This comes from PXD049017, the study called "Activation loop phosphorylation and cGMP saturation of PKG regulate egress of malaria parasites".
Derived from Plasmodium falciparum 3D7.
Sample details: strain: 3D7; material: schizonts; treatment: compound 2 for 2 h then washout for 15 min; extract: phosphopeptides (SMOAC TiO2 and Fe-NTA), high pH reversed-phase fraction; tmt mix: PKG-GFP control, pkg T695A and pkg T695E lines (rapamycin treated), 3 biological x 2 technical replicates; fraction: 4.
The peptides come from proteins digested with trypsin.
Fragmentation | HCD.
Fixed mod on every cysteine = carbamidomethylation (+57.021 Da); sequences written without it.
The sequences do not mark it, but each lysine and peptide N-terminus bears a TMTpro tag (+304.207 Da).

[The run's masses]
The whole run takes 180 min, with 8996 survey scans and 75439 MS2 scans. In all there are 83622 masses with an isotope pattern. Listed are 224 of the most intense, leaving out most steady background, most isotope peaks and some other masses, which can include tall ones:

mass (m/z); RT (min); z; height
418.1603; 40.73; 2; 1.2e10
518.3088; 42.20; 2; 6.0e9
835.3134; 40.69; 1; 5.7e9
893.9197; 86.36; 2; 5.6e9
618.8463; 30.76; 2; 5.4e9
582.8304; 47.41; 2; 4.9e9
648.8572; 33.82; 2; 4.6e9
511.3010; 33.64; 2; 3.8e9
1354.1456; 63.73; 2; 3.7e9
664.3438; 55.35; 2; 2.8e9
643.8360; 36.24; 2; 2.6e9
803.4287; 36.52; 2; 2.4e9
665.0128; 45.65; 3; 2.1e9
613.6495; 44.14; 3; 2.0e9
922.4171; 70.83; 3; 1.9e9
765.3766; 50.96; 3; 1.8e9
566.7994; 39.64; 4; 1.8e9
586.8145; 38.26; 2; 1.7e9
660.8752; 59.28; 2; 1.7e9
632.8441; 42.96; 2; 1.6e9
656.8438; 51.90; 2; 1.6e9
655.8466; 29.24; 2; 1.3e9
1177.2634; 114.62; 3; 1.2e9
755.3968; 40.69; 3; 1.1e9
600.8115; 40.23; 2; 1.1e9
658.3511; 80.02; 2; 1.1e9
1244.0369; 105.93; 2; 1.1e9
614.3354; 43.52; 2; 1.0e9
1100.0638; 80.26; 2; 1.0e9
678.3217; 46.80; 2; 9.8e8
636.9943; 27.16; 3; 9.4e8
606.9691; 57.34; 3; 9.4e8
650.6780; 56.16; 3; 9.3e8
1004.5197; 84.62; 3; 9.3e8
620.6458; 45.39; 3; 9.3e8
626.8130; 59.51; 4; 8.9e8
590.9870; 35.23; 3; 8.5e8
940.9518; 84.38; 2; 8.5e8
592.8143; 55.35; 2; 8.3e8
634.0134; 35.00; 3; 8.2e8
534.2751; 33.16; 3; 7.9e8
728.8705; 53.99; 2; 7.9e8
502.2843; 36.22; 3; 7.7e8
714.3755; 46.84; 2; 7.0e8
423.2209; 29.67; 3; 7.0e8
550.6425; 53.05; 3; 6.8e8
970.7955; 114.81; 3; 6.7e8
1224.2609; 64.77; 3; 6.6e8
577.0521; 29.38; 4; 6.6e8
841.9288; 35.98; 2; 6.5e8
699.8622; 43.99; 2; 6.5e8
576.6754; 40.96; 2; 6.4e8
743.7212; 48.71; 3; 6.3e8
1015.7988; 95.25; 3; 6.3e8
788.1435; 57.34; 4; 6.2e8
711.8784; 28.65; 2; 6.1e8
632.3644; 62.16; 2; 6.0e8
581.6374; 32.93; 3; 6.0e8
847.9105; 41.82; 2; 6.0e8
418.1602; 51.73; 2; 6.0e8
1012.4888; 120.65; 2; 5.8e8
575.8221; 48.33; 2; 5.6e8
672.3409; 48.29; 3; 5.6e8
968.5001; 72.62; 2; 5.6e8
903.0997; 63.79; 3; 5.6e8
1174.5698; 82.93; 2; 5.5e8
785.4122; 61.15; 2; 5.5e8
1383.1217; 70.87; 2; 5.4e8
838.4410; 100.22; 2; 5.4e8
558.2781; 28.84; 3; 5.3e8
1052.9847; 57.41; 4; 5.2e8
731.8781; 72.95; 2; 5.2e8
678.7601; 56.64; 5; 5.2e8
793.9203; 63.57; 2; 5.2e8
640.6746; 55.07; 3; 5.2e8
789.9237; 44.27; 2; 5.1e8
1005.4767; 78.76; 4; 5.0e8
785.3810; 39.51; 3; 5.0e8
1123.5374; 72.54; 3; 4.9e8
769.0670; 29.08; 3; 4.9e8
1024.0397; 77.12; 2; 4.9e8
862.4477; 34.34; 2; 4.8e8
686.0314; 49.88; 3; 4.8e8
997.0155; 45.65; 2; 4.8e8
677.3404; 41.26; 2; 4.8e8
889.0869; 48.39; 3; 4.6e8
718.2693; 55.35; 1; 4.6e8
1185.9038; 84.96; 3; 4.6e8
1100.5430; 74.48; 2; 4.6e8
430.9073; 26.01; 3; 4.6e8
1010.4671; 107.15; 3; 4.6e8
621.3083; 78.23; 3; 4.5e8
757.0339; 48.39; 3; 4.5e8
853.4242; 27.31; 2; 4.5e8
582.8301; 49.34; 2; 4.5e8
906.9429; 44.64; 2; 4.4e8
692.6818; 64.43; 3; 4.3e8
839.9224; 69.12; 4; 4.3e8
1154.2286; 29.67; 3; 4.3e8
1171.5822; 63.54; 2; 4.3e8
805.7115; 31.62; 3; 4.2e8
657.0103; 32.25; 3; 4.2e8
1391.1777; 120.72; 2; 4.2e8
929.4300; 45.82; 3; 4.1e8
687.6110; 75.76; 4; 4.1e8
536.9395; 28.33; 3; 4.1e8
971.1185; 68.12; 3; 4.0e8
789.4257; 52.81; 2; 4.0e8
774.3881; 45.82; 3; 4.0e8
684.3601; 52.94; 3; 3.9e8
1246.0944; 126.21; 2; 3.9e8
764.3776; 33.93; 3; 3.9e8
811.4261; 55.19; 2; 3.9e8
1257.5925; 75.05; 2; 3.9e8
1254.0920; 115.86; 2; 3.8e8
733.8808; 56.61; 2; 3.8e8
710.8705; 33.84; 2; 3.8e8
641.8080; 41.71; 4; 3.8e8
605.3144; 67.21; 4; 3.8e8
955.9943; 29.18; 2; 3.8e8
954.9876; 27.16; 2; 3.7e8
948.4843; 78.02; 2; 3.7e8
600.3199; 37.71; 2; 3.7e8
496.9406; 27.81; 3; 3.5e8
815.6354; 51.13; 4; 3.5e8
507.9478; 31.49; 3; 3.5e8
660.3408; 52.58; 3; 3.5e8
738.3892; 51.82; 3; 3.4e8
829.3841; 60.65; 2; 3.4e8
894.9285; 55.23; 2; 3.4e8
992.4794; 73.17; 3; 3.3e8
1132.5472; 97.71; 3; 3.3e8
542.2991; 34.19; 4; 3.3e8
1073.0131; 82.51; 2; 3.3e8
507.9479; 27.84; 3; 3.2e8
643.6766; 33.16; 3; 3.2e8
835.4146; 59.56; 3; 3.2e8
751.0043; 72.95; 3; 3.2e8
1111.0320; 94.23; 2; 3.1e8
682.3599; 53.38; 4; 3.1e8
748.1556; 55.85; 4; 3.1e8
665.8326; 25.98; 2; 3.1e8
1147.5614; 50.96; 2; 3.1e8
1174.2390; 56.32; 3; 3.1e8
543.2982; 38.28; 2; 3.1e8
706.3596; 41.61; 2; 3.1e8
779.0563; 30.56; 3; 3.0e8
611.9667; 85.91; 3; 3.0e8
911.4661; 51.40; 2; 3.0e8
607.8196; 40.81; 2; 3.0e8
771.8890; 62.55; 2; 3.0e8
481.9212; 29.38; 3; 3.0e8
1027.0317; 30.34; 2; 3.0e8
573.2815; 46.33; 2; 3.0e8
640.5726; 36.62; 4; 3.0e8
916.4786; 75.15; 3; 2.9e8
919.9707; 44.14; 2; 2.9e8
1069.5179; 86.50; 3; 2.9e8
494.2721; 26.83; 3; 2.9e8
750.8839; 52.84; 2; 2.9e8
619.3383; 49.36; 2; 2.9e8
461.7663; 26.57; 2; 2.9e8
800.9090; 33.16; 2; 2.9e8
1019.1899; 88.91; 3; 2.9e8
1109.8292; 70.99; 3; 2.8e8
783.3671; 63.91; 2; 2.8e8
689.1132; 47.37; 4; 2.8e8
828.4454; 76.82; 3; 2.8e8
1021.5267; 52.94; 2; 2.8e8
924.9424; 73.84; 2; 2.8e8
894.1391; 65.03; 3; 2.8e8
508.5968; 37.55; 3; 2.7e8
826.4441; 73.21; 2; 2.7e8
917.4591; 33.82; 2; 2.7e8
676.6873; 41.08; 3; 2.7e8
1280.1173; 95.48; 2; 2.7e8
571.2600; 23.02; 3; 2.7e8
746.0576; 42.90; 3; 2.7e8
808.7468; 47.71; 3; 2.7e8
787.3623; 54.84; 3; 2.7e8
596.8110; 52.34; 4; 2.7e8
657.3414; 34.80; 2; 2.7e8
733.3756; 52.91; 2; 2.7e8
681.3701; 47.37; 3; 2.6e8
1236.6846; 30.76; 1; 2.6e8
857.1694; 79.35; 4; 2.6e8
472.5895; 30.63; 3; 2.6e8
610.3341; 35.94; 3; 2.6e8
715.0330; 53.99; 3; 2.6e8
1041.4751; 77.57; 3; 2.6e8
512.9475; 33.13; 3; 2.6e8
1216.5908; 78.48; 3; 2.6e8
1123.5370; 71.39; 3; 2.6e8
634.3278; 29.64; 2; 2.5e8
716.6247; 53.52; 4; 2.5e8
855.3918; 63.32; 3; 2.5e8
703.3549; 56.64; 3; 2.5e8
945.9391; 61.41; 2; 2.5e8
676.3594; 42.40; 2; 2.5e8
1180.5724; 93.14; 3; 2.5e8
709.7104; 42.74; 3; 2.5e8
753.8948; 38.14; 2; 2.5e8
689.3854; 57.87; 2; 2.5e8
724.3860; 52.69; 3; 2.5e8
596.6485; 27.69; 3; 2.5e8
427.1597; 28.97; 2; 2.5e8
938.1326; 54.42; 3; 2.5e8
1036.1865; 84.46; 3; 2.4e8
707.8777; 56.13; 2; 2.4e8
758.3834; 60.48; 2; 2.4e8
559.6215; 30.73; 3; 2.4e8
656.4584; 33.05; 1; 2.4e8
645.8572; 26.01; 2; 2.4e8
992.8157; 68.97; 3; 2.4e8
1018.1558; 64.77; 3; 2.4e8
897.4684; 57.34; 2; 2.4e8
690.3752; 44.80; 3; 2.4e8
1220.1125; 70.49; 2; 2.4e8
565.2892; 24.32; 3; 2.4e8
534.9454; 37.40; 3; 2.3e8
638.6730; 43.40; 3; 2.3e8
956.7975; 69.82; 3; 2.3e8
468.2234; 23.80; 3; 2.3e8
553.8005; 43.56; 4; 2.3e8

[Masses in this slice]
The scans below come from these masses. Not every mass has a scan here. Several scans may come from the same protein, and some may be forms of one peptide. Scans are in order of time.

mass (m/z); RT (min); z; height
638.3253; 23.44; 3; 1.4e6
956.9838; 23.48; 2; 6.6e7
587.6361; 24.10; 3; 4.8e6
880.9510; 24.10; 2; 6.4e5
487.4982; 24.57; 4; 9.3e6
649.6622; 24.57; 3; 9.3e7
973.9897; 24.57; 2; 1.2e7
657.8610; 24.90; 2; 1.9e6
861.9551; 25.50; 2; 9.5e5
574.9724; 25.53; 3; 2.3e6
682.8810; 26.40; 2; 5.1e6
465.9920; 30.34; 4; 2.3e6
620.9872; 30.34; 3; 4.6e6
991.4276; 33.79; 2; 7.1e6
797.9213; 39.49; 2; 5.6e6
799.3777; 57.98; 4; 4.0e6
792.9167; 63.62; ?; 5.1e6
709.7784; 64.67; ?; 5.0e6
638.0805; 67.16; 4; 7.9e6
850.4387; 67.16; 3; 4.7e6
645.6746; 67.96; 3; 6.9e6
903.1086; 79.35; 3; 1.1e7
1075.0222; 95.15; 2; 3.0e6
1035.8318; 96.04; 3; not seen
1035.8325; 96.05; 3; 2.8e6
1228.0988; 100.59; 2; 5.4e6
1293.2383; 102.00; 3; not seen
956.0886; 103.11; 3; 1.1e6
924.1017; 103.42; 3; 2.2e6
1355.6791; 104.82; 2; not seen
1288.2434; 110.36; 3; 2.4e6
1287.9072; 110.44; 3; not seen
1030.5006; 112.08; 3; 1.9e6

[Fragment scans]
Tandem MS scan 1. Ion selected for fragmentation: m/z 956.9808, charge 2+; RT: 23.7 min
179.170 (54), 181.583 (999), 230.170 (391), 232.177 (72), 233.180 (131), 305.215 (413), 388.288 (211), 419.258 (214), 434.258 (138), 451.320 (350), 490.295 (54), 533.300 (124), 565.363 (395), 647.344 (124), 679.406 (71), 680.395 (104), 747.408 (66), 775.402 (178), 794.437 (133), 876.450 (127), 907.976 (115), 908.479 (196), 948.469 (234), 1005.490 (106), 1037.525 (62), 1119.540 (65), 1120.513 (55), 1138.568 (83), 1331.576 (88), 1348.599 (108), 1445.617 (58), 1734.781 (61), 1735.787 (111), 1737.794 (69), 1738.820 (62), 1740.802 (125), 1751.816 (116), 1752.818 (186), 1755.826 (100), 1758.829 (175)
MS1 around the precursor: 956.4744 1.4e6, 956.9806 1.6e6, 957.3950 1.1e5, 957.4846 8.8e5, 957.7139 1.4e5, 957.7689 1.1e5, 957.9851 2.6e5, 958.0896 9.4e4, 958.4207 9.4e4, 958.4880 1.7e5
Possible identities:
* NNNQTENNDNK: almost certain
Fragment assignments: y1+ at 451.32, y2+ at 565.36, y3+ at 680.40, y4+ at 794.44, y5+ at 908.48, y6+ at 1037.53, y7+ at 1138.57, b1+ at 419.26, b2+ at 533.30, b3+ at 647.34, b4+ at 775.40, b5+ at 876.45, b6+ at 1005.49, b7+ at 1119.54, b9+ at 1348.60, b9-NH3+ at 1331.58, b10-NH3+ at 1445.62, a4+ at 747.41, parent-NH3++ at 948.47, tag ion at 305.22

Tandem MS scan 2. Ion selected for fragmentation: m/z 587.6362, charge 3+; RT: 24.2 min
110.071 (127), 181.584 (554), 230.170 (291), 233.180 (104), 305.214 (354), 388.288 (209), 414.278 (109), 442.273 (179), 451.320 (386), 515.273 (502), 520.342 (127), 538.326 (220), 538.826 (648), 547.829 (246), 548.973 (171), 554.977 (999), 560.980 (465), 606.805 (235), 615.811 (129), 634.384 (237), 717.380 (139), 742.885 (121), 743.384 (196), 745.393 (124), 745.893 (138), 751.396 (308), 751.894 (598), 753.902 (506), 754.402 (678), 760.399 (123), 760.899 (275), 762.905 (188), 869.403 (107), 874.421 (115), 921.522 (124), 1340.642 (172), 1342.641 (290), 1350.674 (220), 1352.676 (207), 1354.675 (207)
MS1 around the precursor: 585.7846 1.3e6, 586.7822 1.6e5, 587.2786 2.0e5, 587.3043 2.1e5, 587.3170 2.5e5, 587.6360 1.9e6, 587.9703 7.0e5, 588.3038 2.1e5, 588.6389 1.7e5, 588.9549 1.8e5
Possible identities:
* HTNRTDNS[+79.9663]K: almost certain
Fragment assignments: y1+ at 451.32, b1+ at 442.27, b6++ at 515.27, y2-H3PO4+ at 520.34, y3-H3PO4+ at 634.38, b8-H3PO4++ at 606.81, a1+ at 414.28, parent-H3PO4+++ at 554.98, Imm-H at 110.07, tag ion at 305.21

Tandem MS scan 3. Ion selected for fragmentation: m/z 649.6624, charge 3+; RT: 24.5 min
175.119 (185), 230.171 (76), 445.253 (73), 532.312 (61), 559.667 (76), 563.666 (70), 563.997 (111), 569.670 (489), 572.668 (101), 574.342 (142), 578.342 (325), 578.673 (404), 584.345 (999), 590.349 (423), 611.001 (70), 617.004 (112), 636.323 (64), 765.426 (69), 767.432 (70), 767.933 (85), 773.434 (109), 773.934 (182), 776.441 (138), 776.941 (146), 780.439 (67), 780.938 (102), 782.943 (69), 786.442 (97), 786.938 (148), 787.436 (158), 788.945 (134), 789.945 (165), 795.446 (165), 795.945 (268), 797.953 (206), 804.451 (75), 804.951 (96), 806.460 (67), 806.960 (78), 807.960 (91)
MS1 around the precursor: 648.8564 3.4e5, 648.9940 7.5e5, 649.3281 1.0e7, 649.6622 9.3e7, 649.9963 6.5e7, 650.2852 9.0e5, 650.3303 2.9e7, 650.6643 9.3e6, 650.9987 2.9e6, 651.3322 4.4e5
Possible identities:
* KTSSS[+79.9663]S[+79.9663]RQAAR: less likely
* KTSS[+79.9663]S[+79.9663]SRQAAR: less likely
* KTS[+79.9663]SS[+79.9663]SRQAAR: less likely
* KTS[+79.9663]SSS[+79.9663]RQAAR: less likely
The site of the modification is ambiguous.
Fragment assignments (best match): y1+ at 175.12, y4+ at 445.25, parent-H3PO4+++ at 617.00

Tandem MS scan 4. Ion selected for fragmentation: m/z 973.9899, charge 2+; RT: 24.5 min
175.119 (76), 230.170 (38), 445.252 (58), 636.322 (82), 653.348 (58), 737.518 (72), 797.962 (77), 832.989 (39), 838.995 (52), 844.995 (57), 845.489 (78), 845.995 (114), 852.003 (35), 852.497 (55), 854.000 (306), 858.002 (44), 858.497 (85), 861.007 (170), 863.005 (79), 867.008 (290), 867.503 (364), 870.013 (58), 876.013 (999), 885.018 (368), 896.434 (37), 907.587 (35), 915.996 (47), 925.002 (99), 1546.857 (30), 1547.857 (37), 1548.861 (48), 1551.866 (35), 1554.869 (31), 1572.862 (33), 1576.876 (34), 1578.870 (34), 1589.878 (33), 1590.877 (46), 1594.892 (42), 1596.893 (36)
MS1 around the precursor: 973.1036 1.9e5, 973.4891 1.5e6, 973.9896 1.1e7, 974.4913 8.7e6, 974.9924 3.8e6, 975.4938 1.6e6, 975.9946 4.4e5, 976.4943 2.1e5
Possible identities:
* KTS[+79.9663]SS[+79.9663]SRQAAR: less likely
* KTS[+79.9663]S[+79.9663]SSRQAAR: less likely
* KTS[+79.9663]SSS[+79.9663]RQAAR: less likely
* KTSS[+79.9663]S[+79.9663]SRQAAR: less likely
The site of the modification is ambiguous.
Fragment assignments (best match): y1+ at 175.12, y4+ at 445.25, b1+ at 737.52, b3-H3PO4+ at 907.59, parent-H3PO4++ at 925.00

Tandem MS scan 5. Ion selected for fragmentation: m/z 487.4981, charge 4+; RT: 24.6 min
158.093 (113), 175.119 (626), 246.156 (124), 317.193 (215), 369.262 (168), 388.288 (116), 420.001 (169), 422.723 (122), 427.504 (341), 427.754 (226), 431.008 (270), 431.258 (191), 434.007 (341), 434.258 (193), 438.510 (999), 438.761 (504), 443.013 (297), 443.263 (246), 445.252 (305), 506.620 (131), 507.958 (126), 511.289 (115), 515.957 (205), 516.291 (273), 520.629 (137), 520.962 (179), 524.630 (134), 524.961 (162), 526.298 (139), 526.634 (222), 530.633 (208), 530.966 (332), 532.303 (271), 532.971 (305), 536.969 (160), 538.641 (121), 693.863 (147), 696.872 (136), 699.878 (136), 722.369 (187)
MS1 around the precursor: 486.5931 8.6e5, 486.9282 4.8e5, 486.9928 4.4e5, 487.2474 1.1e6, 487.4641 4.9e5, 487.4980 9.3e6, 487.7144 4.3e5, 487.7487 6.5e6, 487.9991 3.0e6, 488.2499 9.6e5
Possible identities:
* KTS[+79.9663]SSS[+79.9663]RQAAR: less likely
* KTS[+79.9663]SS[+79.9663]SRQAAR: less likely
* KTS[+79.9663]S[+79.9663]SSRQAAR: less likely
* KT[+79.9663]SSS[+79.9663]SRQAAR: less likely
The site of the modification is ambiguous.
Fragment assignments (best match): y1+ at 175.12, y2+ at 246.16, y3+ at 317.19, y4+ at 445.25, b1++ at 369.26, y1-NH3+ at 158.09, y8-H3PO4++ at 422.72

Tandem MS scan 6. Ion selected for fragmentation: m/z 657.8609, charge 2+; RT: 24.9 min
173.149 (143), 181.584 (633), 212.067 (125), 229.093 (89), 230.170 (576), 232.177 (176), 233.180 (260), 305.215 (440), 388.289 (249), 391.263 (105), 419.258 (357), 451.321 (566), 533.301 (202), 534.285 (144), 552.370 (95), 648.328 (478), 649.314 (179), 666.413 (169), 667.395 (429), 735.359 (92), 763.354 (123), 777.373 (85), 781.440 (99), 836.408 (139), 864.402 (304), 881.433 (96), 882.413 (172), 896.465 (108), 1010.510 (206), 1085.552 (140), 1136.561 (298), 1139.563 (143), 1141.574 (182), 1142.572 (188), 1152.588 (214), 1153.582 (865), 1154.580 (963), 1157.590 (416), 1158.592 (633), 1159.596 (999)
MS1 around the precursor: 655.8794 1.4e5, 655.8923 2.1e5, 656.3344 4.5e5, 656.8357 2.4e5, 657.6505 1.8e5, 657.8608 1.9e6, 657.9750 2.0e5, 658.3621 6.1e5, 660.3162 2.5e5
Possible identities:
* NGGDSEK: about even
* NGGSDEK: less likely
Two adjacent residues could be the other way round.
Fragment assignments (best match): y1+ at 451.32, y3+ at 667.40, y6+ at 896.47, b1+ at 419.26, b3+ at 533.30, b4+ at 648.33, b5+ at 735.36, b6+ at 864.40, a1+ at 391.26, a6+ at 836.41, tag ion at 305.22

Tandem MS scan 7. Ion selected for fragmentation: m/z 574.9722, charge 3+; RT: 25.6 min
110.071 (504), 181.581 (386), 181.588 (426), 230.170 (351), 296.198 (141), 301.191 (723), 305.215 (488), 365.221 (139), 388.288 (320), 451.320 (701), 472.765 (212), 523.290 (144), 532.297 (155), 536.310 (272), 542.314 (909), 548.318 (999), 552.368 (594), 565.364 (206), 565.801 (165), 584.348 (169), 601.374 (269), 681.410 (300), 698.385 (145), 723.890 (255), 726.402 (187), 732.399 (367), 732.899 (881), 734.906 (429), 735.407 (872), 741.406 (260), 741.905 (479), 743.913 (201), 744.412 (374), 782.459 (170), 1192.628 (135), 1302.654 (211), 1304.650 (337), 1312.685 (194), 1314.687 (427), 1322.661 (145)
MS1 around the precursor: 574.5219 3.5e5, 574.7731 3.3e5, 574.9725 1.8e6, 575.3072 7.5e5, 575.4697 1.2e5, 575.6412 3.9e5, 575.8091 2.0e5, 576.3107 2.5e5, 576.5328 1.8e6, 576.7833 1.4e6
Possible identities:
* RGT[+79.9663]QNTETK: almost certain
Fragment assignments: y1+ at 451.32, y2+ at 552.37, y3+ at 681.41, y4+ at 782.46, b3-H3PO4+ at 601.37, b3-H3PO4++ at 301.19, b4-H3PO4++ at 365.22, b6-H3PO4++ at 472.77, parent-H3PO4+++ at 542.31, tag ion at 305.22

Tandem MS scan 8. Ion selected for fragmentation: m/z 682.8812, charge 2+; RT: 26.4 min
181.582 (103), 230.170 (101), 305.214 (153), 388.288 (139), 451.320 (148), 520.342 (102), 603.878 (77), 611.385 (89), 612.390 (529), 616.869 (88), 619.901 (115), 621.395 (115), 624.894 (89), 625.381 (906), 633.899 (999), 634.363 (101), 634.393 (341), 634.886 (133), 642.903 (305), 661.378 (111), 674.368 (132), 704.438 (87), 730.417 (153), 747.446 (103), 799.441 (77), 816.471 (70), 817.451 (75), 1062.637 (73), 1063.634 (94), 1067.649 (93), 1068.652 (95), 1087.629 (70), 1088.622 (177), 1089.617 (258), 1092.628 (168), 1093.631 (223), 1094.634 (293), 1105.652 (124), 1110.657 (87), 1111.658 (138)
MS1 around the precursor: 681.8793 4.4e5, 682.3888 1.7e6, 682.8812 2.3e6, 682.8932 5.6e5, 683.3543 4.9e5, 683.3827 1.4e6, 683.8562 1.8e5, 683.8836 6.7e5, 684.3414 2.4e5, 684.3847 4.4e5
Possible identities:
* RTGGAS[+79.9663]K: about even
Fragment assignments: y1+ at 451.32, b5+ at 747.45, y2-H3PO4+ at 520.34, b5-NH3+ at 730.42, b6-H3PO4+ at 816.47, parent-H3PO4++ at 633.90, parent-NH3++ at 674.37, tag ion at 305.21

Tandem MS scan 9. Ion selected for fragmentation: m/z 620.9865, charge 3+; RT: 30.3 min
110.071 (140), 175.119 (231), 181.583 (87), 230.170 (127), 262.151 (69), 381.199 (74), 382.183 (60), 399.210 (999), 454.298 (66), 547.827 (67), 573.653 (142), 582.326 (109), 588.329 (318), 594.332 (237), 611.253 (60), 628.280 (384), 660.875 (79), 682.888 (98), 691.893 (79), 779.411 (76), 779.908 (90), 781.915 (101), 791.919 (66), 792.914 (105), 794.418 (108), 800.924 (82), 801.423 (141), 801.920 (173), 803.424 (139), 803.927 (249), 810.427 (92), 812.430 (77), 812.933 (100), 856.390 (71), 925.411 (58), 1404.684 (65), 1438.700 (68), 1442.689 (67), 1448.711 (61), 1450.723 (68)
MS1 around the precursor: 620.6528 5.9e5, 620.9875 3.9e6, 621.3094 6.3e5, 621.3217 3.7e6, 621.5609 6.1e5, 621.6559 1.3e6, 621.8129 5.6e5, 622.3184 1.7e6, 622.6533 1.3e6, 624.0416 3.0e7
Possible identities:
* KTS[+79.9663]LDNDHSR: highly likely
* KT[+79.9663]SLDNDHSR: less likely
The site of the modification is ambiguous.
Fragment assignments (best match): y1+ at 175.12, y2+ at 262.15, y3+ at 399.21, y5+ at 628.28, y7+ at 856.39, y3-H2O+ at 381.20, y3-NH3+ at 382.18, y5-NH3+ at 611.25, y8-H3PO4+ at 925.41, b3-H3PO4++ at 454.30, b7-H3PO4++ at 682.89, parent-H3PO4+++ at 588.33, Imm-H at 110.07

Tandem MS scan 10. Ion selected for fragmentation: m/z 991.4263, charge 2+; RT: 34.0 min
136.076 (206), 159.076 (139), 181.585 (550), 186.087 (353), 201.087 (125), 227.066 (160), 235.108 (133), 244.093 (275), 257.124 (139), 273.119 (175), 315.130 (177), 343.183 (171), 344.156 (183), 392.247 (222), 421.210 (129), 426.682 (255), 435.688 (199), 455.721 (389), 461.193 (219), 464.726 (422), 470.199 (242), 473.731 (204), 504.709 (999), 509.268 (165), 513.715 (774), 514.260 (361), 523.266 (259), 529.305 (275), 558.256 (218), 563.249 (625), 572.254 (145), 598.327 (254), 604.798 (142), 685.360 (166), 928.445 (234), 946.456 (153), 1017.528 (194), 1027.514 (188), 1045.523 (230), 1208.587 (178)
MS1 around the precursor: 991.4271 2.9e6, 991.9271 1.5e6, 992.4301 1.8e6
Possible identities:
* SHS[+79.9663]SSSSVYASANAEN: more likely than not
* SHSS[+79.9663]SSSVYASANAEN: less likely
The site of the modification is ambiguous.
Fragment assignments (best match): b1+ at 392.25, b2+ at 529.31, b8++ at 572.25, y2-H2O+ at 244.09, y3-H2O+ at 315.13, b3-H3PO4+ at 598.33, b4-H3PO4+ at 685.36, b7-H3PO4+ at 946.46, b8-H3PO4+ at 1045.52, b8-H3PO4++ at 523.27, b8-H2O++ at 563.25, b9-H3PO4+ at 1208.59, b9-H3PO4++ at 604.80, internal ANA at 257.12, internal SAN at 273.12, internal ASAN at 344.16, internal SVYA at 421.21, Imm-Y at 136.08

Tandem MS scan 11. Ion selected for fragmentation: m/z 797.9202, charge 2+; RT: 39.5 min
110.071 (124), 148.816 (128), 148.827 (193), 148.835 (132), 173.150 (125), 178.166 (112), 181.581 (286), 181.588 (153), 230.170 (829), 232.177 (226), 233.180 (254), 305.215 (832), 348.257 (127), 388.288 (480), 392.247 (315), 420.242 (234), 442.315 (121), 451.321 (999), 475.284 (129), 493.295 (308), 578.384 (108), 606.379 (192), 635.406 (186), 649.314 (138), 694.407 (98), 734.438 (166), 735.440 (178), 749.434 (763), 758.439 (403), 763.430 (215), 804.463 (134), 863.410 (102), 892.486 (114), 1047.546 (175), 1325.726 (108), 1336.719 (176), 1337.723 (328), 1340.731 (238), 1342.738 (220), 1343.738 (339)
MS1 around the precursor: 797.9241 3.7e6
Possible identities:
* STIQS[+79.9663]QDK: almost certain
Fragment assignments: y1+ at 451.32, y3+ at 694.41, b1+ at 392.25, b2+ at 493.30, b3+ at 606.38, b4+ at 734.44, y4-H3PO4+ at 763.43, b2-H2O+ at 475.28, a3+ at 578.38, tag ion at 305.22

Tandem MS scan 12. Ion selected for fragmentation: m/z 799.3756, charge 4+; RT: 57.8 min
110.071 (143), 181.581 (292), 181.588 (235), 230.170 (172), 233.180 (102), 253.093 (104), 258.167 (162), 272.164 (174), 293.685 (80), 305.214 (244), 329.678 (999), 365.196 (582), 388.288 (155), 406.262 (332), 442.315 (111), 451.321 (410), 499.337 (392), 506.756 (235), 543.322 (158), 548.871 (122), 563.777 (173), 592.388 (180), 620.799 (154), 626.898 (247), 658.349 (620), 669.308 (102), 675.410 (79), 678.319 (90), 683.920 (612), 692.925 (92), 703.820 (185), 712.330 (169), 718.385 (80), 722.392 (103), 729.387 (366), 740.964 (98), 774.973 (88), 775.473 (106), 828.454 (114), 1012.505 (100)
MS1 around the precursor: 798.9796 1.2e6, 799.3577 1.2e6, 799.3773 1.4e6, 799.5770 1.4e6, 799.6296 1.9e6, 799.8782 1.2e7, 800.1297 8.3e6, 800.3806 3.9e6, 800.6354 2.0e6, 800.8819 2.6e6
Possible identities:
* LAGAS[+79.9663]YFRQTCGSGNNAT[+79.9663]QASHK: less likely
* LAGAS[+79.9663]YFRQTCGS[+79.9663]GNNATQASHK: less likely
* LAGAS[+79.9663]Y[+79.9663]FRQTCGSGNNATQASHK: less likely
* LAGAS[+79.9663]YFRQT[+79.9663]CGSGNNATQASHK: less likely
The site of the modification is ambiguous.
Fragment assignments (best match): y1+ at 451.32, y3+ at 675.41, y7++ at 563.78, y8++ at 620.80, y9-NH3++ at 669.31, y12-H3PO4++ at 729.39, Imm-H at 110.07, tag ion at 305.21

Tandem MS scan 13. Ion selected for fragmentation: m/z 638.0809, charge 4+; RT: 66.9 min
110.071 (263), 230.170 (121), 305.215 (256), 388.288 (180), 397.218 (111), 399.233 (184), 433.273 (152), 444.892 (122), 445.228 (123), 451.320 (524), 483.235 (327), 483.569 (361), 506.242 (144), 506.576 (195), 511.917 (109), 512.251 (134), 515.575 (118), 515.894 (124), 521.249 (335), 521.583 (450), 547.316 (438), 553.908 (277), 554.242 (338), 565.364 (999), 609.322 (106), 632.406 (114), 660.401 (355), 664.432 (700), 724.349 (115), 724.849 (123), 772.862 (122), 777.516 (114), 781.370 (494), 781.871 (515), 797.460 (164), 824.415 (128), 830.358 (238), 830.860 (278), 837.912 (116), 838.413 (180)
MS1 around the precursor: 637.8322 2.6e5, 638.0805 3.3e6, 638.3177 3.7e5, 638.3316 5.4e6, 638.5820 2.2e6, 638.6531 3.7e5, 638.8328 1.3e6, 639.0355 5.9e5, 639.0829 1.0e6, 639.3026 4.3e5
Possible identities:
* QNIHVDS[+79.9663]HDDNLIVNK: almost certain
Fragment assignments: y1+ at 451.32, y2+ at 565.36, y3+ at 664.43, y4+ at 777.52, b1+ at 433.27, b2+ at 547.32, b3+ at 660.40, b4+ at 797.46, b4++ at 399.23, b10+++ at 515.89, b11++ at 830.36, b11+++ at 553.91, b8-H3PO4++ at 609.32, b10-H3PO4++ at 724.35, b11-H3PO4++ at 781.37, b12-H3PO4++ at 837.91, a3+ at 632.41, Imm-H at 110.07, tag ion at 305.22, b11+++ 13C at 554.24, b10-H3PO4++ 13C at 724.85, b11-H3PO4++ 13C at 781.87, b11++ 13C at 830.86, b12-H3PO4++ 13C at 838.41

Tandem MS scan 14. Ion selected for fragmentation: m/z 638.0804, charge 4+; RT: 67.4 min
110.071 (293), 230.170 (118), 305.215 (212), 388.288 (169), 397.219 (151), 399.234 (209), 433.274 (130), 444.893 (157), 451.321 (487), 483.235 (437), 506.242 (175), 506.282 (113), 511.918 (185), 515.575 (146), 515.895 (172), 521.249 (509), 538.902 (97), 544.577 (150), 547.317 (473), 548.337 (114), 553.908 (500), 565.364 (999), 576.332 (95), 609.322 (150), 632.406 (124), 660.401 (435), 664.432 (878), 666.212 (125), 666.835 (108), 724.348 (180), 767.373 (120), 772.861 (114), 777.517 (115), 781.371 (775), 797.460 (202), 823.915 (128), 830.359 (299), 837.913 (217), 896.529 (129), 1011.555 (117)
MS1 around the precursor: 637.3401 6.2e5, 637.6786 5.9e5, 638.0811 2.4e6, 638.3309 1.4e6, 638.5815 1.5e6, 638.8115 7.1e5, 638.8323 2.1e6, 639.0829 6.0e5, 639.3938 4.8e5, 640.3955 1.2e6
The same precursor as scan 13 and at about the same time. Shared peaks include scan 13's b4++, b10+++, b11++, b11+++, y1+, y2+, y3+ and y4+.
Possible identities:
* QNIHVDS[+79.9663]HDDNLIVNK: almost certain
Fragment assignments: y1+ at 451.32, y2+ at 565.36, y3+ at 664.43, y4+ at 777.52, b1+ at 433.27, b2+ at 547.32, b3+ at 660.40, b4+ at 797.46, b4++ at 399.23, b5+ at 896.53, b6+ at 1011.56, b6++ at 506.28, b10+++ at 515.90, b11++ at 830.36, b11+++ at 553.91, y2-NH3+ at 548.34, b8-H3PO4++ at 609.32, b9-H3PO4++ at 666.84, b10-H3PO4++ at 724.35, b11-H3PO4++ at 781.37, b12-H3PO4++ at 837.91, a3+ at 632.41, Imm-H at 110.07, tag ion at 305.22

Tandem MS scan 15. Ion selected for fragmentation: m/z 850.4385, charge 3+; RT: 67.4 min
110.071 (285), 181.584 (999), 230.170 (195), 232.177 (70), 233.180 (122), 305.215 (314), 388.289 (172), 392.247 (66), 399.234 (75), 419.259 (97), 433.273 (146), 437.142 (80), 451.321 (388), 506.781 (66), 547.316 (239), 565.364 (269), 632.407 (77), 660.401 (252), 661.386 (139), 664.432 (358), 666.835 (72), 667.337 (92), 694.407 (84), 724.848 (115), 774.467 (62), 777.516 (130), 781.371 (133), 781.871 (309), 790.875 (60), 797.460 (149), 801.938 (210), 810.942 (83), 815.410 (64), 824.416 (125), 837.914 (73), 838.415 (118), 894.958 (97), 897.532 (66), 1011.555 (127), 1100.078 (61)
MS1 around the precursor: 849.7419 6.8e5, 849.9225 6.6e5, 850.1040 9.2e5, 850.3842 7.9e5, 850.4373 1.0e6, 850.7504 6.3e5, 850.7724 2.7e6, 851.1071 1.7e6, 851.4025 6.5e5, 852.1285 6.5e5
The same neutral mass as scan 13, in a different charge state and at about the same time. Shared peaks include scan 13's b2+, b3+, b4+, b4++, y1+, y2+, y3+ and y4+.
Possible identities:
* QNIHVDS[+79.9663]HDDNLIVNK: almost certain
Fragment assignments: y1+ at 451.32, y2+ at 565.36, y3+ at 664.43, y4+ at 777.52, b1+ at 433.27, b2+ at 547.32, b3+ at 660.40, b4+ at 797.46, b4++ at 399.23, b6+ at 1011.56, b9-H3PO4++ at 666.84, b11-H3PO4++ at 781.37, b12-H3PO4++ at 837.91, a3+ at 632.41, Imm-H at 110.07, tag ion at 305.22, b9-H3PO4++ 13C at 667.34, b12-H3PO4++ 13C at 838.42

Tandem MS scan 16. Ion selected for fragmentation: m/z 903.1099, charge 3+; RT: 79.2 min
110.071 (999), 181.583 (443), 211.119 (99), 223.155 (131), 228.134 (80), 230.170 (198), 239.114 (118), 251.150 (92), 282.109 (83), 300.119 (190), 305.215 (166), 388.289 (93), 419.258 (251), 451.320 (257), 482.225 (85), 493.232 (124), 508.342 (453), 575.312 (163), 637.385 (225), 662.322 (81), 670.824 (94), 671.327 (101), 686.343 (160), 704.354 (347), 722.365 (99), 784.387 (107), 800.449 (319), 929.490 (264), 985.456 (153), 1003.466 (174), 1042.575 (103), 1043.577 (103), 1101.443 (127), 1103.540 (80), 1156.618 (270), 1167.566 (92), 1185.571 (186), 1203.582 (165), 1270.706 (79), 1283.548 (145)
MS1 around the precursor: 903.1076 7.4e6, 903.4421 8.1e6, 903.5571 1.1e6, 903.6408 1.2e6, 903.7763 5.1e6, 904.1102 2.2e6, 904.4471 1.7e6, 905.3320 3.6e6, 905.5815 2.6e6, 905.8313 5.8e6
Possible identities:
* NSSEPS[+79.9663]DVTHINIEYEGK: more likely than not
* NSS[+79.9663]EPSDVTHINIEYEGK: less likely
The site of the modification is ambiguous.
Fragment assignments (best match): y1+ at 451.32, y2+ at 508.34, y3+ at 637.39, y4+ at 800.45, y5+ at 929.49, y6+ at 1042.58, y7+ at 1156.62, b1+ at 419.26, b4+ at 722.37, b7+ at 1101.44, b3-H2O+ at 575.31, b4-H2O+ at 704.35, b7-H3PO4+ at 1003.47, b9-H3PO4+ at 1203.58, b9-H2O+ at 1283.55, b10-H3PO4++ at 670.82, b12-H3PO4++ at 784.39, internal TH-CO at 211.12, internal HI-CO at 223.16, internal IN at 228.13, internal TH at 239.11, internal HI at 251.15, Imm-H at 110.07, tag ion at 305.22, b10-H3PO4++ 13C at 671.33, y6+ 13C at 1043.58

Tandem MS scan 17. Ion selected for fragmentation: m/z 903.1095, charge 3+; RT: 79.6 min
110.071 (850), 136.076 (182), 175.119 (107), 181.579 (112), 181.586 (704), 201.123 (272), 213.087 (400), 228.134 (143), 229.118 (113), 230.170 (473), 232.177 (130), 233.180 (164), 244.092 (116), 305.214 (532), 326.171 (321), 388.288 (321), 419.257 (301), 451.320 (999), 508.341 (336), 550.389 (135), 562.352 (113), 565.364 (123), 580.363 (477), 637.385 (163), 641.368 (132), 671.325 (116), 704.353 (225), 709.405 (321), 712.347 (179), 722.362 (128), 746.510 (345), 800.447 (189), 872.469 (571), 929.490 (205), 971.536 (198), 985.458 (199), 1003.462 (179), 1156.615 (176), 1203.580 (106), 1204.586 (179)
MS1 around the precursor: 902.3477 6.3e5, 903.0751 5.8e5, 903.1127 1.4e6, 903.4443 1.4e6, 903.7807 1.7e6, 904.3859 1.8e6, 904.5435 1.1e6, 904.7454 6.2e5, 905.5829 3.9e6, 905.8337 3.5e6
Possible identities:
* NSSEPS[+79.9663]DVTHINIEYEGK: more likely than not
* NSS[+79.9663]EPSDVTHINIEYEGK: less likely
* NSSEPSDVT[+79.9663]HINIEYEGK: less likely
The site of the modification is ambiguous.
Fragment assignments (best match): y1+ at 451.32, y2+ at 508.34, y3+ at 637.39, y4+ at 800.45, y5+ at 929.49, y7+ at 1156.62, b1+ at 419.26, b4+ at 722.36, b4-H2O+ at 704.35, b7-H3PO4+ at 1003.46, b9-H3PO4+ at 1203.58, Imm-H at 110.07, Imm-Y at 136.08, tag ion at 305.21

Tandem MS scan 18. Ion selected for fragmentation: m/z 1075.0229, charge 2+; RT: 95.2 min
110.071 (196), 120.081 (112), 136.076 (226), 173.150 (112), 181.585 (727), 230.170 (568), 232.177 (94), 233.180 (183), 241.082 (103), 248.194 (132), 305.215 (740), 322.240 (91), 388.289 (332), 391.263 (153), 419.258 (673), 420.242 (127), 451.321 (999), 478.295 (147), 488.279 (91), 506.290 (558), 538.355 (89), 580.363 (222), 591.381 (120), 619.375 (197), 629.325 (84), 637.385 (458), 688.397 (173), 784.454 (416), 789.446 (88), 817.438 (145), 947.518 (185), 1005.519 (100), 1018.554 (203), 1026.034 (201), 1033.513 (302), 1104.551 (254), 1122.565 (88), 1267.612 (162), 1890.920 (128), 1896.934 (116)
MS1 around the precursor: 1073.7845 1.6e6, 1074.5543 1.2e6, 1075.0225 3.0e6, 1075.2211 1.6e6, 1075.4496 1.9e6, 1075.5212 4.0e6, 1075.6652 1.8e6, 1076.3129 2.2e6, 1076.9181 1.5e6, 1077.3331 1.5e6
Possible identities:
* NSIS[+79.9663]ESEAYFGEK: highly likely
* NSISES[+79.9663]EAYFGEK: less likely
The site of the modification is ambiguous.
Fragment assignments (best match): y1+ at 451.32, y2+ at 580.36, y3+ at 637.39, y4+ at 784.45, y5+ at 947.52, y6+ at 1018.55, b1+ at 419.26, b2+ at 506.29, b3+ at 619.38, b2-H2O+ at 488.28, b4-H3PO4+ at 688.40, b5-H3PO4+ at 817.44, b7-H3PO4+ at 1033.51, b8-H3PO4+ at 1104.55, b9-H3PO4+ at 1267.61, a1+ at 391.26, a2+ at 478.30, a3+ at 591.38, parent-H3PO4++ at 1026.03, Imm-F at 120.08, Imm-Y at 136.08, tag ion at 305.22

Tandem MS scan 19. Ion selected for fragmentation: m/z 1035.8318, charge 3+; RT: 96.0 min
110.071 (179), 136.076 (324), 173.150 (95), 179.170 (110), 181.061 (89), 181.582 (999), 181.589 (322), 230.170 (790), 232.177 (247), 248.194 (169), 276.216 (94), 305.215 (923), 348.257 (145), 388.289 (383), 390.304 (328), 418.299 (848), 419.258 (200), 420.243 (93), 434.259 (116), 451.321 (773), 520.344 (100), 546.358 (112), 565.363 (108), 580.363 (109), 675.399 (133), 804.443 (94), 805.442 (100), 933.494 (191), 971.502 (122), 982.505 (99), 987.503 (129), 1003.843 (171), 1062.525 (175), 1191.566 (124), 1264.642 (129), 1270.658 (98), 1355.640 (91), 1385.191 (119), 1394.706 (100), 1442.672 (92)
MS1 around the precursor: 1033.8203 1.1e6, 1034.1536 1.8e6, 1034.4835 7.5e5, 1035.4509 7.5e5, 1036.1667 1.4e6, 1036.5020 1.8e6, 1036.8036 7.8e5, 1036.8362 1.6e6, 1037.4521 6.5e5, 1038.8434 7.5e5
Possible identities:
* LQEEEEEYS[+79.9663]FYEDM[+15.9949]KK: about even
* LQEEEEEYSFY[+79.9663]EDM[+15.9949]KK: less likely
* LQEEEEEY[+79.9663]SFYEDM[+15.9949]KK: less likely
The site of the modification is ambiguous.
Fragment assignments (best match): y1+ at 451.32, b1+ at 418.30, b2+ at 546.36, b3+ at 675.40, b4+ at 804.44, b5+ at 933.49, b6+ at 1062.53, b7+ at 1191.57, a1+ at 390.30, Imm-Y at 136.08, tag ion at 305.22

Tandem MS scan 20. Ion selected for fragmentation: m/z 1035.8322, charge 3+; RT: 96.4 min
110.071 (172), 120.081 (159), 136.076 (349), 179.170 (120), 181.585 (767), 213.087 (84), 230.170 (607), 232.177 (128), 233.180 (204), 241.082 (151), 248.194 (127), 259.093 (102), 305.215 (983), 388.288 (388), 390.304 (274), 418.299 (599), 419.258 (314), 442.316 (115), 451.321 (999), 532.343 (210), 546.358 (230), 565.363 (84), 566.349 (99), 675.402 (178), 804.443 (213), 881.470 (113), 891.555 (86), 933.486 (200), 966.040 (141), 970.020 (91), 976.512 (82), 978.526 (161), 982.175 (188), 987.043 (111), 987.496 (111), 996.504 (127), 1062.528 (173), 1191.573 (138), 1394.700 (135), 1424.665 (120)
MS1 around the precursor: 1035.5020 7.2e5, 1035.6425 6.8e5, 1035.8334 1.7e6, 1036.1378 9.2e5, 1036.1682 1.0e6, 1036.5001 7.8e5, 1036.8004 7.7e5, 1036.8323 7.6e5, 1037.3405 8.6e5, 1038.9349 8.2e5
Possible identities:
* LQEEEEEYS[+79.9663]FYEDM[+15.9949]KK: about even
* LQEEEEEYSFY[+79.9663]EDM[+15.9949]KK: less likely
* LQEEEEEY[+79.9663]SFYEDM[+15.9949]KK: less likely
The site of the modification is ambiguous.
Fragment assignments (best match): y1+ at 451.32, y2++ at 442.32, b1+ at 418.30, b2+ at 546.36, b3+ at 675.40, b4+ at 804.44, b5+ at 933.49, b6+ at 1062.53, b7+ at 1191.57, a1+ at 390.30, Imm-F at 120.08, Imm-Y at 136.08, tag ion at 305.22

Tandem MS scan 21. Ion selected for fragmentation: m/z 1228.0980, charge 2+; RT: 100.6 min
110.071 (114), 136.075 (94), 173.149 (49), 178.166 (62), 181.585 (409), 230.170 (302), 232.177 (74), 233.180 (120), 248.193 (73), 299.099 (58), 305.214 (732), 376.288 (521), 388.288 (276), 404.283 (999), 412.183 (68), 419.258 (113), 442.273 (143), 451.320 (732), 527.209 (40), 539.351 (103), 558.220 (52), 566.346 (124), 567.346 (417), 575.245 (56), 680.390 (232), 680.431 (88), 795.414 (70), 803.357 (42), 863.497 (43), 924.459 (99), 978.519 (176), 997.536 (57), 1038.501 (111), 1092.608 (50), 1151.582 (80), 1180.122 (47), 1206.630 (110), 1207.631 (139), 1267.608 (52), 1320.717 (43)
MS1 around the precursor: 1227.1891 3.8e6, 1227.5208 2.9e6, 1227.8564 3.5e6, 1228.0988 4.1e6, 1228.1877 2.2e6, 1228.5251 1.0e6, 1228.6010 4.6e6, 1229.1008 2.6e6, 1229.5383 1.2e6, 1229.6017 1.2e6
Possible identities:
* VYLS[+79.9663]NDIDINEDNDK: almost certain
Fragment assignments: y1+ at 451.32, y2+ at 566.35, y3+ at 680.39, y4+ at 795.41, y5+ at 924.46, y6+ at 1038.50, y7+ at 1151.58, b1+ at 404.28, b2+ at 567.35, b3+ at 680.43, b5-H3PO4+ at 863.50, b6-H3PO4+ at 978.52, b8-H3PO4+ at 1206.63, a1+ at 376.29, a2+ at 539.35, Imm-Y at 136.08, tag ion at 305.21, b8-H3PO4+ 13C at 1207.63

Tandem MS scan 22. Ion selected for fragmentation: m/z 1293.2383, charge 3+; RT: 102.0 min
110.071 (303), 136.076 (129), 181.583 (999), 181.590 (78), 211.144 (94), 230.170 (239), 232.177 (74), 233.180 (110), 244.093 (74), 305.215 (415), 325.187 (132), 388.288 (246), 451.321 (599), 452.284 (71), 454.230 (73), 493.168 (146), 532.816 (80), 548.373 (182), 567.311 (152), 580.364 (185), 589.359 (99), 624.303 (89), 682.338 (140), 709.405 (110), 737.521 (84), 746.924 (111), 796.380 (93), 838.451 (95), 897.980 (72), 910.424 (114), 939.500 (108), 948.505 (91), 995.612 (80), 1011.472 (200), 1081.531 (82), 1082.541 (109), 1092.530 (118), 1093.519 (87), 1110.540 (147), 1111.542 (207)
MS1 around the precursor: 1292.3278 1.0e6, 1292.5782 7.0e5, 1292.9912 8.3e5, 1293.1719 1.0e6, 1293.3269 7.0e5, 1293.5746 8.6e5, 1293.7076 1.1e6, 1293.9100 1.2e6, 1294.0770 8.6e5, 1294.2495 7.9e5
Possible identities:
* FDDNNTVHM[+15.9949]NS[+79.9663]YDDQLYNPLNEEEEK: about even
* FDDNNTVHM[+15.9949]NSYDDQLY[+79.9663]NPLNEEEEK: less likely
* FDDNNTVHM[+15.9949]NSY[+79.9663]DDQLYNPLNEEEEK: less likely
The site of the modification is ambiguous.
Fragment assignments (best match): y1+ at 451.32, y2+ at 580.36, y3+ at 709.41, y4+ at 838.45, y6+ at 1081.53, b1+ at 452.28, b2+ at 567.31, b3+ at 682.34, b4+ at 796.38, b5+ at 910.42, b6+ at 1011.47, b7+ at 1110.54, b8++ at 624.30, b7-H2O+ at 1092.53, b7-NH3+ at 1093.52, a7+ at 1082.54, internal PL at 211.14, internal DQ at 244.09, internal NPL at 325.19, internal PLNE at 454.23, Imm-H at 110.07, Imm-Y at 136.08, tag ion at 305.22

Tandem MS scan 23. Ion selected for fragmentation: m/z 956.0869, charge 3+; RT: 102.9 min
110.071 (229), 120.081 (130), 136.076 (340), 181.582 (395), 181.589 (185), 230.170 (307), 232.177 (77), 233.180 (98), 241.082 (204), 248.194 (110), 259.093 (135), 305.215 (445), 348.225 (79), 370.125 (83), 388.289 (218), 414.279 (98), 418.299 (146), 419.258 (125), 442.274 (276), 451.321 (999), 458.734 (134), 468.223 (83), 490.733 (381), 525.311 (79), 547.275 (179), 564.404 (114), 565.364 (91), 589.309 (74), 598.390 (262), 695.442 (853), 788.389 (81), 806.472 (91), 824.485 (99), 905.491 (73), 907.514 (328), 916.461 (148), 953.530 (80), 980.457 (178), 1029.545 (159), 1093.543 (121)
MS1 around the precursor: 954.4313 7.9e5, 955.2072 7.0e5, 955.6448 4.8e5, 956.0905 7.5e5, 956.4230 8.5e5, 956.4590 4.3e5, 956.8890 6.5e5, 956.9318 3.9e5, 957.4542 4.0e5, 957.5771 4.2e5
Possible identities:
* HM[+15.9949]YNNILS[+79.9663]DDT[+79.9663]EEEPFK: almost certain
Fragment assignments: y1+ at 451.32, y2+ at 598.39, y3+ at 695.44, y3++ at 348.23, y4+ at 824.49, y5+ at 953.53, b1+ at 442.27, b2+ at 589.31, b5+ at 980.46, b5++ at 490.73, b6+ at 1093.54, b6++ at 547.28, y4-H2O+ at 806.47, b2-CH4SO+ at 525.31, b5-CH4SO+ at 916.46, b6-CH4SO+ at 1029.55, a1+ at 414.28, internal EE-H2O at 241.08, internal EE at 259.09, Imm-H at 110.07, Imm-F at 120.08, Imm-Y at 136.08, tag ion at 305.22

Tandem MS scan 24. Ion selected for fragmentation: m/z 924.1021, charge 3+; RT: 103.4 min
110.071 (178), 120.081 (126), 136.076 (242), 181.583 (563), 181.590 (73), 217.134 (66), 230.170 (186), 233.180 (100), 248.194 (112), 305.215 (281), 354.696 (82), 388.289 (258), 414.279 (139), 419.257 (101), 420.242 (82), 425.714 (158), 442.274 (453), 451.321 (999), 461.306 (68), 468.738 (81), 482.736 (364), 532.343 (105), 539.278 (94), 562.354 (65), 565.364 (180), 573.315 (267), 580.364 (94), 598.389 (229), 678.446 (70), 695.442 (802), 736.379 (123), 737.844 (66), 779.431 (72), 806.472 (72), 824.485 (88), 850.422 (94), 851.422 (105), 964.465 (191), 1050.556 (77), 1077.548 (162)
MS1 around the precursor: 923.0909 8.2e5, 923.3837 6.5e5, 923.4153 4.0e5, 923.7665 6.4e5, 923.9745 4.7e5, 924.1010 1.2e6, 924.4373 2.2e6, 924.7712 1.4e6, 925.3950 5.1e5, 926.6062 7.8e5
Compared with scan 23, the neutral mass is about 95.95 Da lighter. Shared peaks include that scan's b1+, y1+, y2+, y3+ and y4+.
Possible identities:
* HMYNNILS[+79.9663]DDTEEEPFK: more likely than not
* HMYNNILSDDT[+79.9663]EEEPFK: less likely
The site of the modification is ambiguous.
Fragment assignments (best match): y1+ at 451.32, y2+ at 598.39, y3+ at 695.44, y4+ at 824.49, b1+ at 442.27, b2+ at 573.32, b3+ at 736.38, b4+ at 850.42, b4++ at 425.71, b5+ at 964.47, b5++ at 482.74, b6+ at 1077.55, b6++ at 539.28, y4-H2O+ at 806.47, a1+ at 414.28, Imm-H at 110.07, Imm-F at 120.08, Imm-Y at 136.08, tag ion at 305.22

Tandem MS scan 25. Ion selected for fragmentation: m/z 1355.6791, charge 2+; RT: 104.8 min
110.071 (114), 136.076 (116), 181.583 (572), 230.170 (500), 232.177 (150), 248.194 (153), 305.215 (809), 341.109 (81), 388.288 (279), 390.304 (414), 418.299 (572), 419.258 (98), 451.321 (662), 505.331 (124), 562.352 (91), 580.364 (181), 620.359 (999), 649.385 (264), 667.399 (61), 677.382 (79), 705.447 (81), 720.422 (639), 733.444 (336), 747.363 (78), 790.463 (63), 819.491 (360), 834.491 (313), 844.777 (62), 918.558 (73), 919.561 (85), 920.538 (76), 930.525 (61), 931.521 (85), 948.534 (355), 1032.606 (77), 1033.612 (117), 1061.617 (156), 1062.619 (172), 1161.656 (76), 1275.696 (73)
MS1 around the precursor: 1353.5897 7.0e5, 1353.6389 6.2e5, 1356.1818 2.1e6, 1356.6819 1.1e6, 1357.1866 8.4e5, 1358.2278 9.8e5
Possible identities:
* ISDITNIM[+15.9949]EDQNVVAS[+79.9663]EK: almost certain
Fragment assignments: y1+ at 451.32, y2+ at 580.36, y3+ at 747.36, b1+ at 418.30, b2+ at 505.33, b3+ at 620.36, b4+ at 733.44, b5+ at 834.49, b6+ at 948.53, b7+ at 1061.62, y2-H2O+ at 562.35, y3-H3PO4+ at 649.39, y4-H3PO4+ at 720.42, y5-H3PO4+ at 819.49, y6-H3PO4+ at 918.56, y7-H3PO4+ at 1032.61, y9-H3PO4+ at 1275.70, b6-H2O+ at 930.53, a1+ at 390.30, a4+ at 705.45, a6+ at 920.54, tag ion at 305.22, y6-H3PO4+ 13C at 919.56, b7+ 13C at 1062.62

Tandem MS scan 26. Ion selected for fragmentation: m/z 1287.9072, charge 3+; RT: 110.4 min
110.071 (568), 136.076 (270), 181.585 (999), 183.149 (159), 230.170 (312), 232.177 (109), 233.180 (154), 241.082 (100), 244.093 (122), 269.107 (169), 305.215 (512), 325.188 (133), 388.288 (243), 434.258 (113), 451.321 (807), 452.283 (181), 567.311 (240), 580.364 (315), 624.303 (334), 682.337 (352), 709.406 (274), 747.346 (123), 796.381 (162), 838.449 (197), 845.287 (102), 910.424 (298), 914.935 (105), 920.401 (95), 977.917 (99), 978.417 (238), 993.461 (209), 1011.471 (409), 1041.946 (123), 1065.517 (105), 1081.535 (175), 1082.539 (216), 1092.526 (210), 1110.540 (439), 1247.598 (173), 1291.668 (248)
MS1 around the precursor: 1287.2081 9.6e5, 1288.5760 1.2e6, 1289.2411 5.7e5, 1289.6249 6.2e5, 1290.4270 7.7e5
Possible identities:
* FDDNNTVHMNS[+79.9663]YDDQLYNPLNEEEEK: almost certain
Fragment assignments: y1+ at 451.32, y2+ at 580.36, y3+ at 709.41, y4+ at 838.45, y6+ at 1081.54, y8+ at 1291.67, b1+ at 452.28, b2+ at 567.31, b3+ at 682.34, b4+ at 796.38, b5+ at 910.42, b6+ at 1011.47, b7+ at 1110.54, b8+ at 1247.60, b8++ at 624.30, b6-H2O+ at 993.46, b7-H2O+ at 1092.53, b13-H3PO4++ at 920.40, b14-H3PO4++ at 977.92, b15-H3PO4++ at 1041.95, a7+ at 1082.54, internal DQ at 244.09, internal HM at 269.11, internal NPL at 325.19, Imm-H at 110.07, Imm-Y at 136.08, tag ion at 305.22

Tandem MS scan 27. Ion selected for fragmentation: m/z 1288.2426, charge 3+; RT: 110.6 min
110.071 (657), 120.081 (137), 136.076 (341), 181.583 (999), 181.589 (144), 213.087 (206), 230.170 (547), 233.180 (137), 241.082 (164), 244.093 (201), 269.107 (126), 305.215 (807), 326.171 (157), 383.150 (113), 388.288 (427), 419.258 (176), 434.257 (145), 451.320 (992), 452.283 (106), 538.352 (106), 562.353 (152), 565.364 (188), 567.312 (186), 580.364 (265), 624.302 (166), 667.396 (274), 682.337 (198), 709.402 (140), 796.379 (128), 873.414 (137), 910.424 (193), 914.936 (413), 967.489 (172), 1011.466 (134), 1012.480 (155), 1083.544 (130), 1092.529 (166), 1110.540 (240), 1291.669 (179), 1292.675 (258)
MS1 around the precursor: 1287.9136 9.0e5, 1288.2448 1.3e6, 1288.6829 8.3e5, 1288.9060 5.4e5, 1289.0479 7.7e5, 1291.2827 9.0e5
Possible identities:
* FDDNNTVHMNS[+79.9663]YDDQLYNPLNEEEEK as its M+1 isotope: more likely than not
* FDDNNTVHMNSY[+79.9663]DDQLYNPLNEEEEK as its M+1 isotope: less likely
* FDDNNTVHMNSYDDQLY[+79.9663]NPLNEEEEK as its M+1 isotope: less likely
The site of the modification is ambiguous.
Fragment assignments (best match): y1+ at 451.32, y2+ at 580.36, y3+ at 709.40, y5+ at 967.49, y8+ at 1291.67, b1+ at 452.28, b2+ at 567.31, b3+ at 682.34, b4+ at 796.38, b5+ at 910.42, b6+ at 1011.47, b7+ at 1110.54, b8++ at 624.30, y2-H2O+ at 562.35, b7-H2O+ at 1092.53, internal DQ at 244.09, internal HM at 269.11, internal HMN at 383.15, Imm-H at 110.07, Imm-F at 120.08, Imm-Y at 136.08, tag ion at 305.22, y8+ 13C at 1292.68

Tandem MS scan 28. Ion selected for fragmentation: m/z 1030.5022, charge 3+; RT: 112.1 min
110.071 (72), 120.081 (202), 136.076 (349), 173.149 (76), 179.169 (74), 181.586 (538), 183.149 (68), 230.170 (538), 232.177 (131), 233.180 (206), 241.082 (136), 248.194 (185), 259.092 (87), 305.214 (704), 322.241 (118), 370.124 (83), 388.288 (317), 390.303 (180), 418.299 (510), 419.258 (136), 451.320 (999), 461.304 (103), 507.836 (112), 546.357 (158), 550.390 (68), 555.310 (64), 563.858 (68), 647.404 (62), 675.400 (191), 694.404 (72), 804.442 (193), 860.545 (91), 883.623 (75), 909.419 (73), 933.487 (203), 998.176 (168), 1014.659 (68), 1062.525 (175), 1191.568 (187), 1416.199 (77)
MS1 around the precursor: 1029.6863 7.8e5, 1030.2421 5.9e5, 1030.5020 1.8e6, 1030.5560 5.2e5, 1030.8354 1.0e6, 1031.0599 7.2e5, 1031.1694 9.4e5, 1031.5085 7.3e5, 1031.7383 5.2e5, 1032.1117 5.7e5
Possible identities:
* LQEEEEEYS[+79.9663]FYEDMKK: about even
* LQEEEEEYSFY[+79.9663]EDMKK: less likely
* LQEEEEEY[+79.9663]SFYEDMKK: less likely
The site of the modification is ambiguous.
Fragment assignments (best match): y1+ at 451.32, y2+ at 883.62, y3+ at 1014.66, y3++ at 507.84, b1+ at 418.30, b2+ at 546.36, b3+ at 675.40, b4+ at 804.44, b5+ at 933.49, b6+ at 1062.53, b7+ at 1191.57, a1+ at 390.30, a3+ at 647.40, internal EE-H2O at 241.08, internal EE at 259.09, Imm-F at 120.08, Imm-Y at 136.08, tag ion at 305.21

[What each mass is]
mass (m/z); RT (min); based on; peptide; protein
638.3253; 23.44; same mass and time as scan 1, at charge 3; NNNQTENNDNK; Plasmodium RESA N-terminal domain-containing protein (Q8I206)
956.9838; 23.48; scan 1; NNNQTENNDNK; Plasmodium RESA N-terminal domain-containing protein (Q8I206)
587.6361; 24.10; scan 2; HTNRTDNS[+79.9663]K; Plasmodium RESA N-terminal domain-containing protein (Q8I206)
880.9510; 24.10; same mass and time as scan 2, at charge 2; HTNRTDNS[+79.9663]K; Plasmodium RESA N-terminal domain-containing protein (Q8I206)
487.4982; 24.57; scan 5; KTS[+79.9663]SSS[+79.9663]RQAAR (only a guess); Uncharacterized protein (C6KSL9), if the peptide is right
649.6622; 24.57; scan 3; KTSSS[+79.9663]S[+79.9663]RQAAR (only a guess); Uncharacterized protein (C6KSL9), if the peptide is right
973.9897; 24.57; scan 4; KTS[+79.9663]SS[+79.9663]SRQAAR (only a guess); Uncharacterized protein (C6KSL9), if the peptide is right
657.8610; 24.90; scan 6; NGGDSEK (only a guess); -
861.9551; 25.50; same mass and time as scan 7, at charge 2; RGT[+79.9663]QNTETK; Plasmodium RESA N-terminal domain-containing protein (Q8I206)
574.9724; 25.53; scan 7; RGT[+79.9663]QNTETK; Plasmodium RESA N-terminal domain-containing protein (Q8I206)
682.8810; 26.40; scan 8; RTGGAS[+79.9663]K (uncertain); AP2 domain transcription factor, putative (Q8IAM1), if the peptide is right
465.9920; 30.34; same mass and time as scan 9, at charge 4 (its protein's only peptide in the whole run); KTS[+79.9663]LDNDHSR (site uncertain); Asparagine-rich protein, putative (Q8I5A3) (rests on one peptide)
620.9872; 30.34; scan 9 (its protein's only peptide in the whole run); KTS[+79.9663]LDNDHSR (site uncertain); Asparagine-rich protein, putative (Q8I5A3) (rests on one peptide)
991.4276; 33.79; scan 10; SHS[+79.9663]SSSSVYASANAEN (site uncertain); Uncharacterized protein (C6KSL9)
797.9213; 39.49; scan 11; STIQS[+79.9663]QDK; Amino acid transporter, putative (Q8I5W4)
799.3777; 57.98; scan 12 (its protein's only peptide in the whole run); LAGAS[+79.9663]YFRQTCGSGNNAT[+79.9663]QASHK (only a guess); var, if the peptide is right (rests on one peptide)
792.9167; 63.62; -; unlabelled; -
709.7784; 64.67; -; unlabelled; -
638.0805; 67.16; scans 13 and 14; QNIHVDS[+79.9663]HDDNLIVNK; AP2 domain transcription factor, putative (Q8IAM1)
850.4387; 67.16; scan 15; QNIHVDS[+79.9663]HDDNLIVNK; AP2 domain transcription factor, putative (Q8IAM1)
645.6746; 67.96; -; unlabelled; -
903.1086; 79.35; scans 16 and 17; NSSEPS[+79.9663]DVTHINIEYEGK (site uncertain); AP2 domain transcription factor, putative (Q8IAM1)
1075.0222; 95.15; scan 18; NSIS[+79.9663]ESEAYFGEK (site uncertain); separase (C0H4T3)
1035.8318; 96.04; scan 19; LQEEEEEYS[+79.9663]FYEDM[+15.9949]KK (site uncertain); TFIIS central domain-containing protein, putative (Q8II85)
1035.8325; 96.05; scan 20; LQEEEEEYS[+79.9663]FYEDM[+15.9949]KK (site uncertain); TFIIS central domain-containing protein, putative (Q8II85)
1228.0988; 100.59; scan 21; VYLS[+79.9663]NDIDINEDNDK; Amino acid transporter, putative (Q8I5W4)
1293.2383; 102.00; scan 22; FDDNNTVHM[+15.9949]NS[+79.9663]YDDQLYNPLNEEEEK (site uncertain); AP2 domain transcription factor, putative (Q8IAM1)
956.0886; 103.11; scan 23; HM[+15.9949]YNNILS[+79.9663]DDT[+79.9663]EEEPFK; Amino acid transporter, putative (Q8I5W4)
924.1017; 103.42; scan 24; HMYNNILS[+79.9663]DDTEEEPFK (site uncertain); Amino acid transporter, putative (Q8I5W4)
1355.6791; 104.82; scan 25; ISDITNIM[+15.9949]EDQNVVAS[+79.9663]EK; TFIIS central domain-containing protein, putative (Q8II85)
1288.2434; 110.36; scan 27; FDDNNTVHMNS[+79.9663]YDDQLYNPLNEEEEK as its M+1 isotope (site uncertain); AP2 domain transcription factor, putative (Q8IAM1)
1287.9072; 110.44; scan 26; FDDNNTVHMNS[+79.9663]YDDQLYNPLNEEEEK; AP2 domain transcription factor, putative (Q8IAM1)
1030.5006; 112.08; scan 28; LQEEEEEYS[+79.9663]FYEDMKK (site uncertain); TFIIS central domain-containing protein, putative (Q8II85)

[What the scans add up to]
- Scans 1, 2 and 7: 3 peptides of Plasmodium RESA N-terminal domain-containing protein (PF3D7_0402000, Q8I206). These scans cover residues 84-92, 98-108 and 136-144 of its 428 residues.
- Scans 11, 21, 23 and 24: 3 peptides of Amino acid transporter, putative (PF3D7_1208400, Q8I5W4). These scans cover residues 1187-1218 and 1329-1336 of its 1564 residues.
- Scans 13, 14, 15, 16, 17, 22, 26 and 27: 3 peptides of AP2 domain transcription factor, putative (PF3D7_0802100, Q8IAM1). These scans cover residues 391-408, 1325-1350 and 2465-2480 of its 2577 residues. Scan 8 may belong here too.
- Scans 19, 20, 25 and 28: 2 peptides of TFIIS central domain-containing protein, putative (PF3D7_1127800, Q8II85). These scans cover residues 816-833 and 961-976 of its 1420 residues.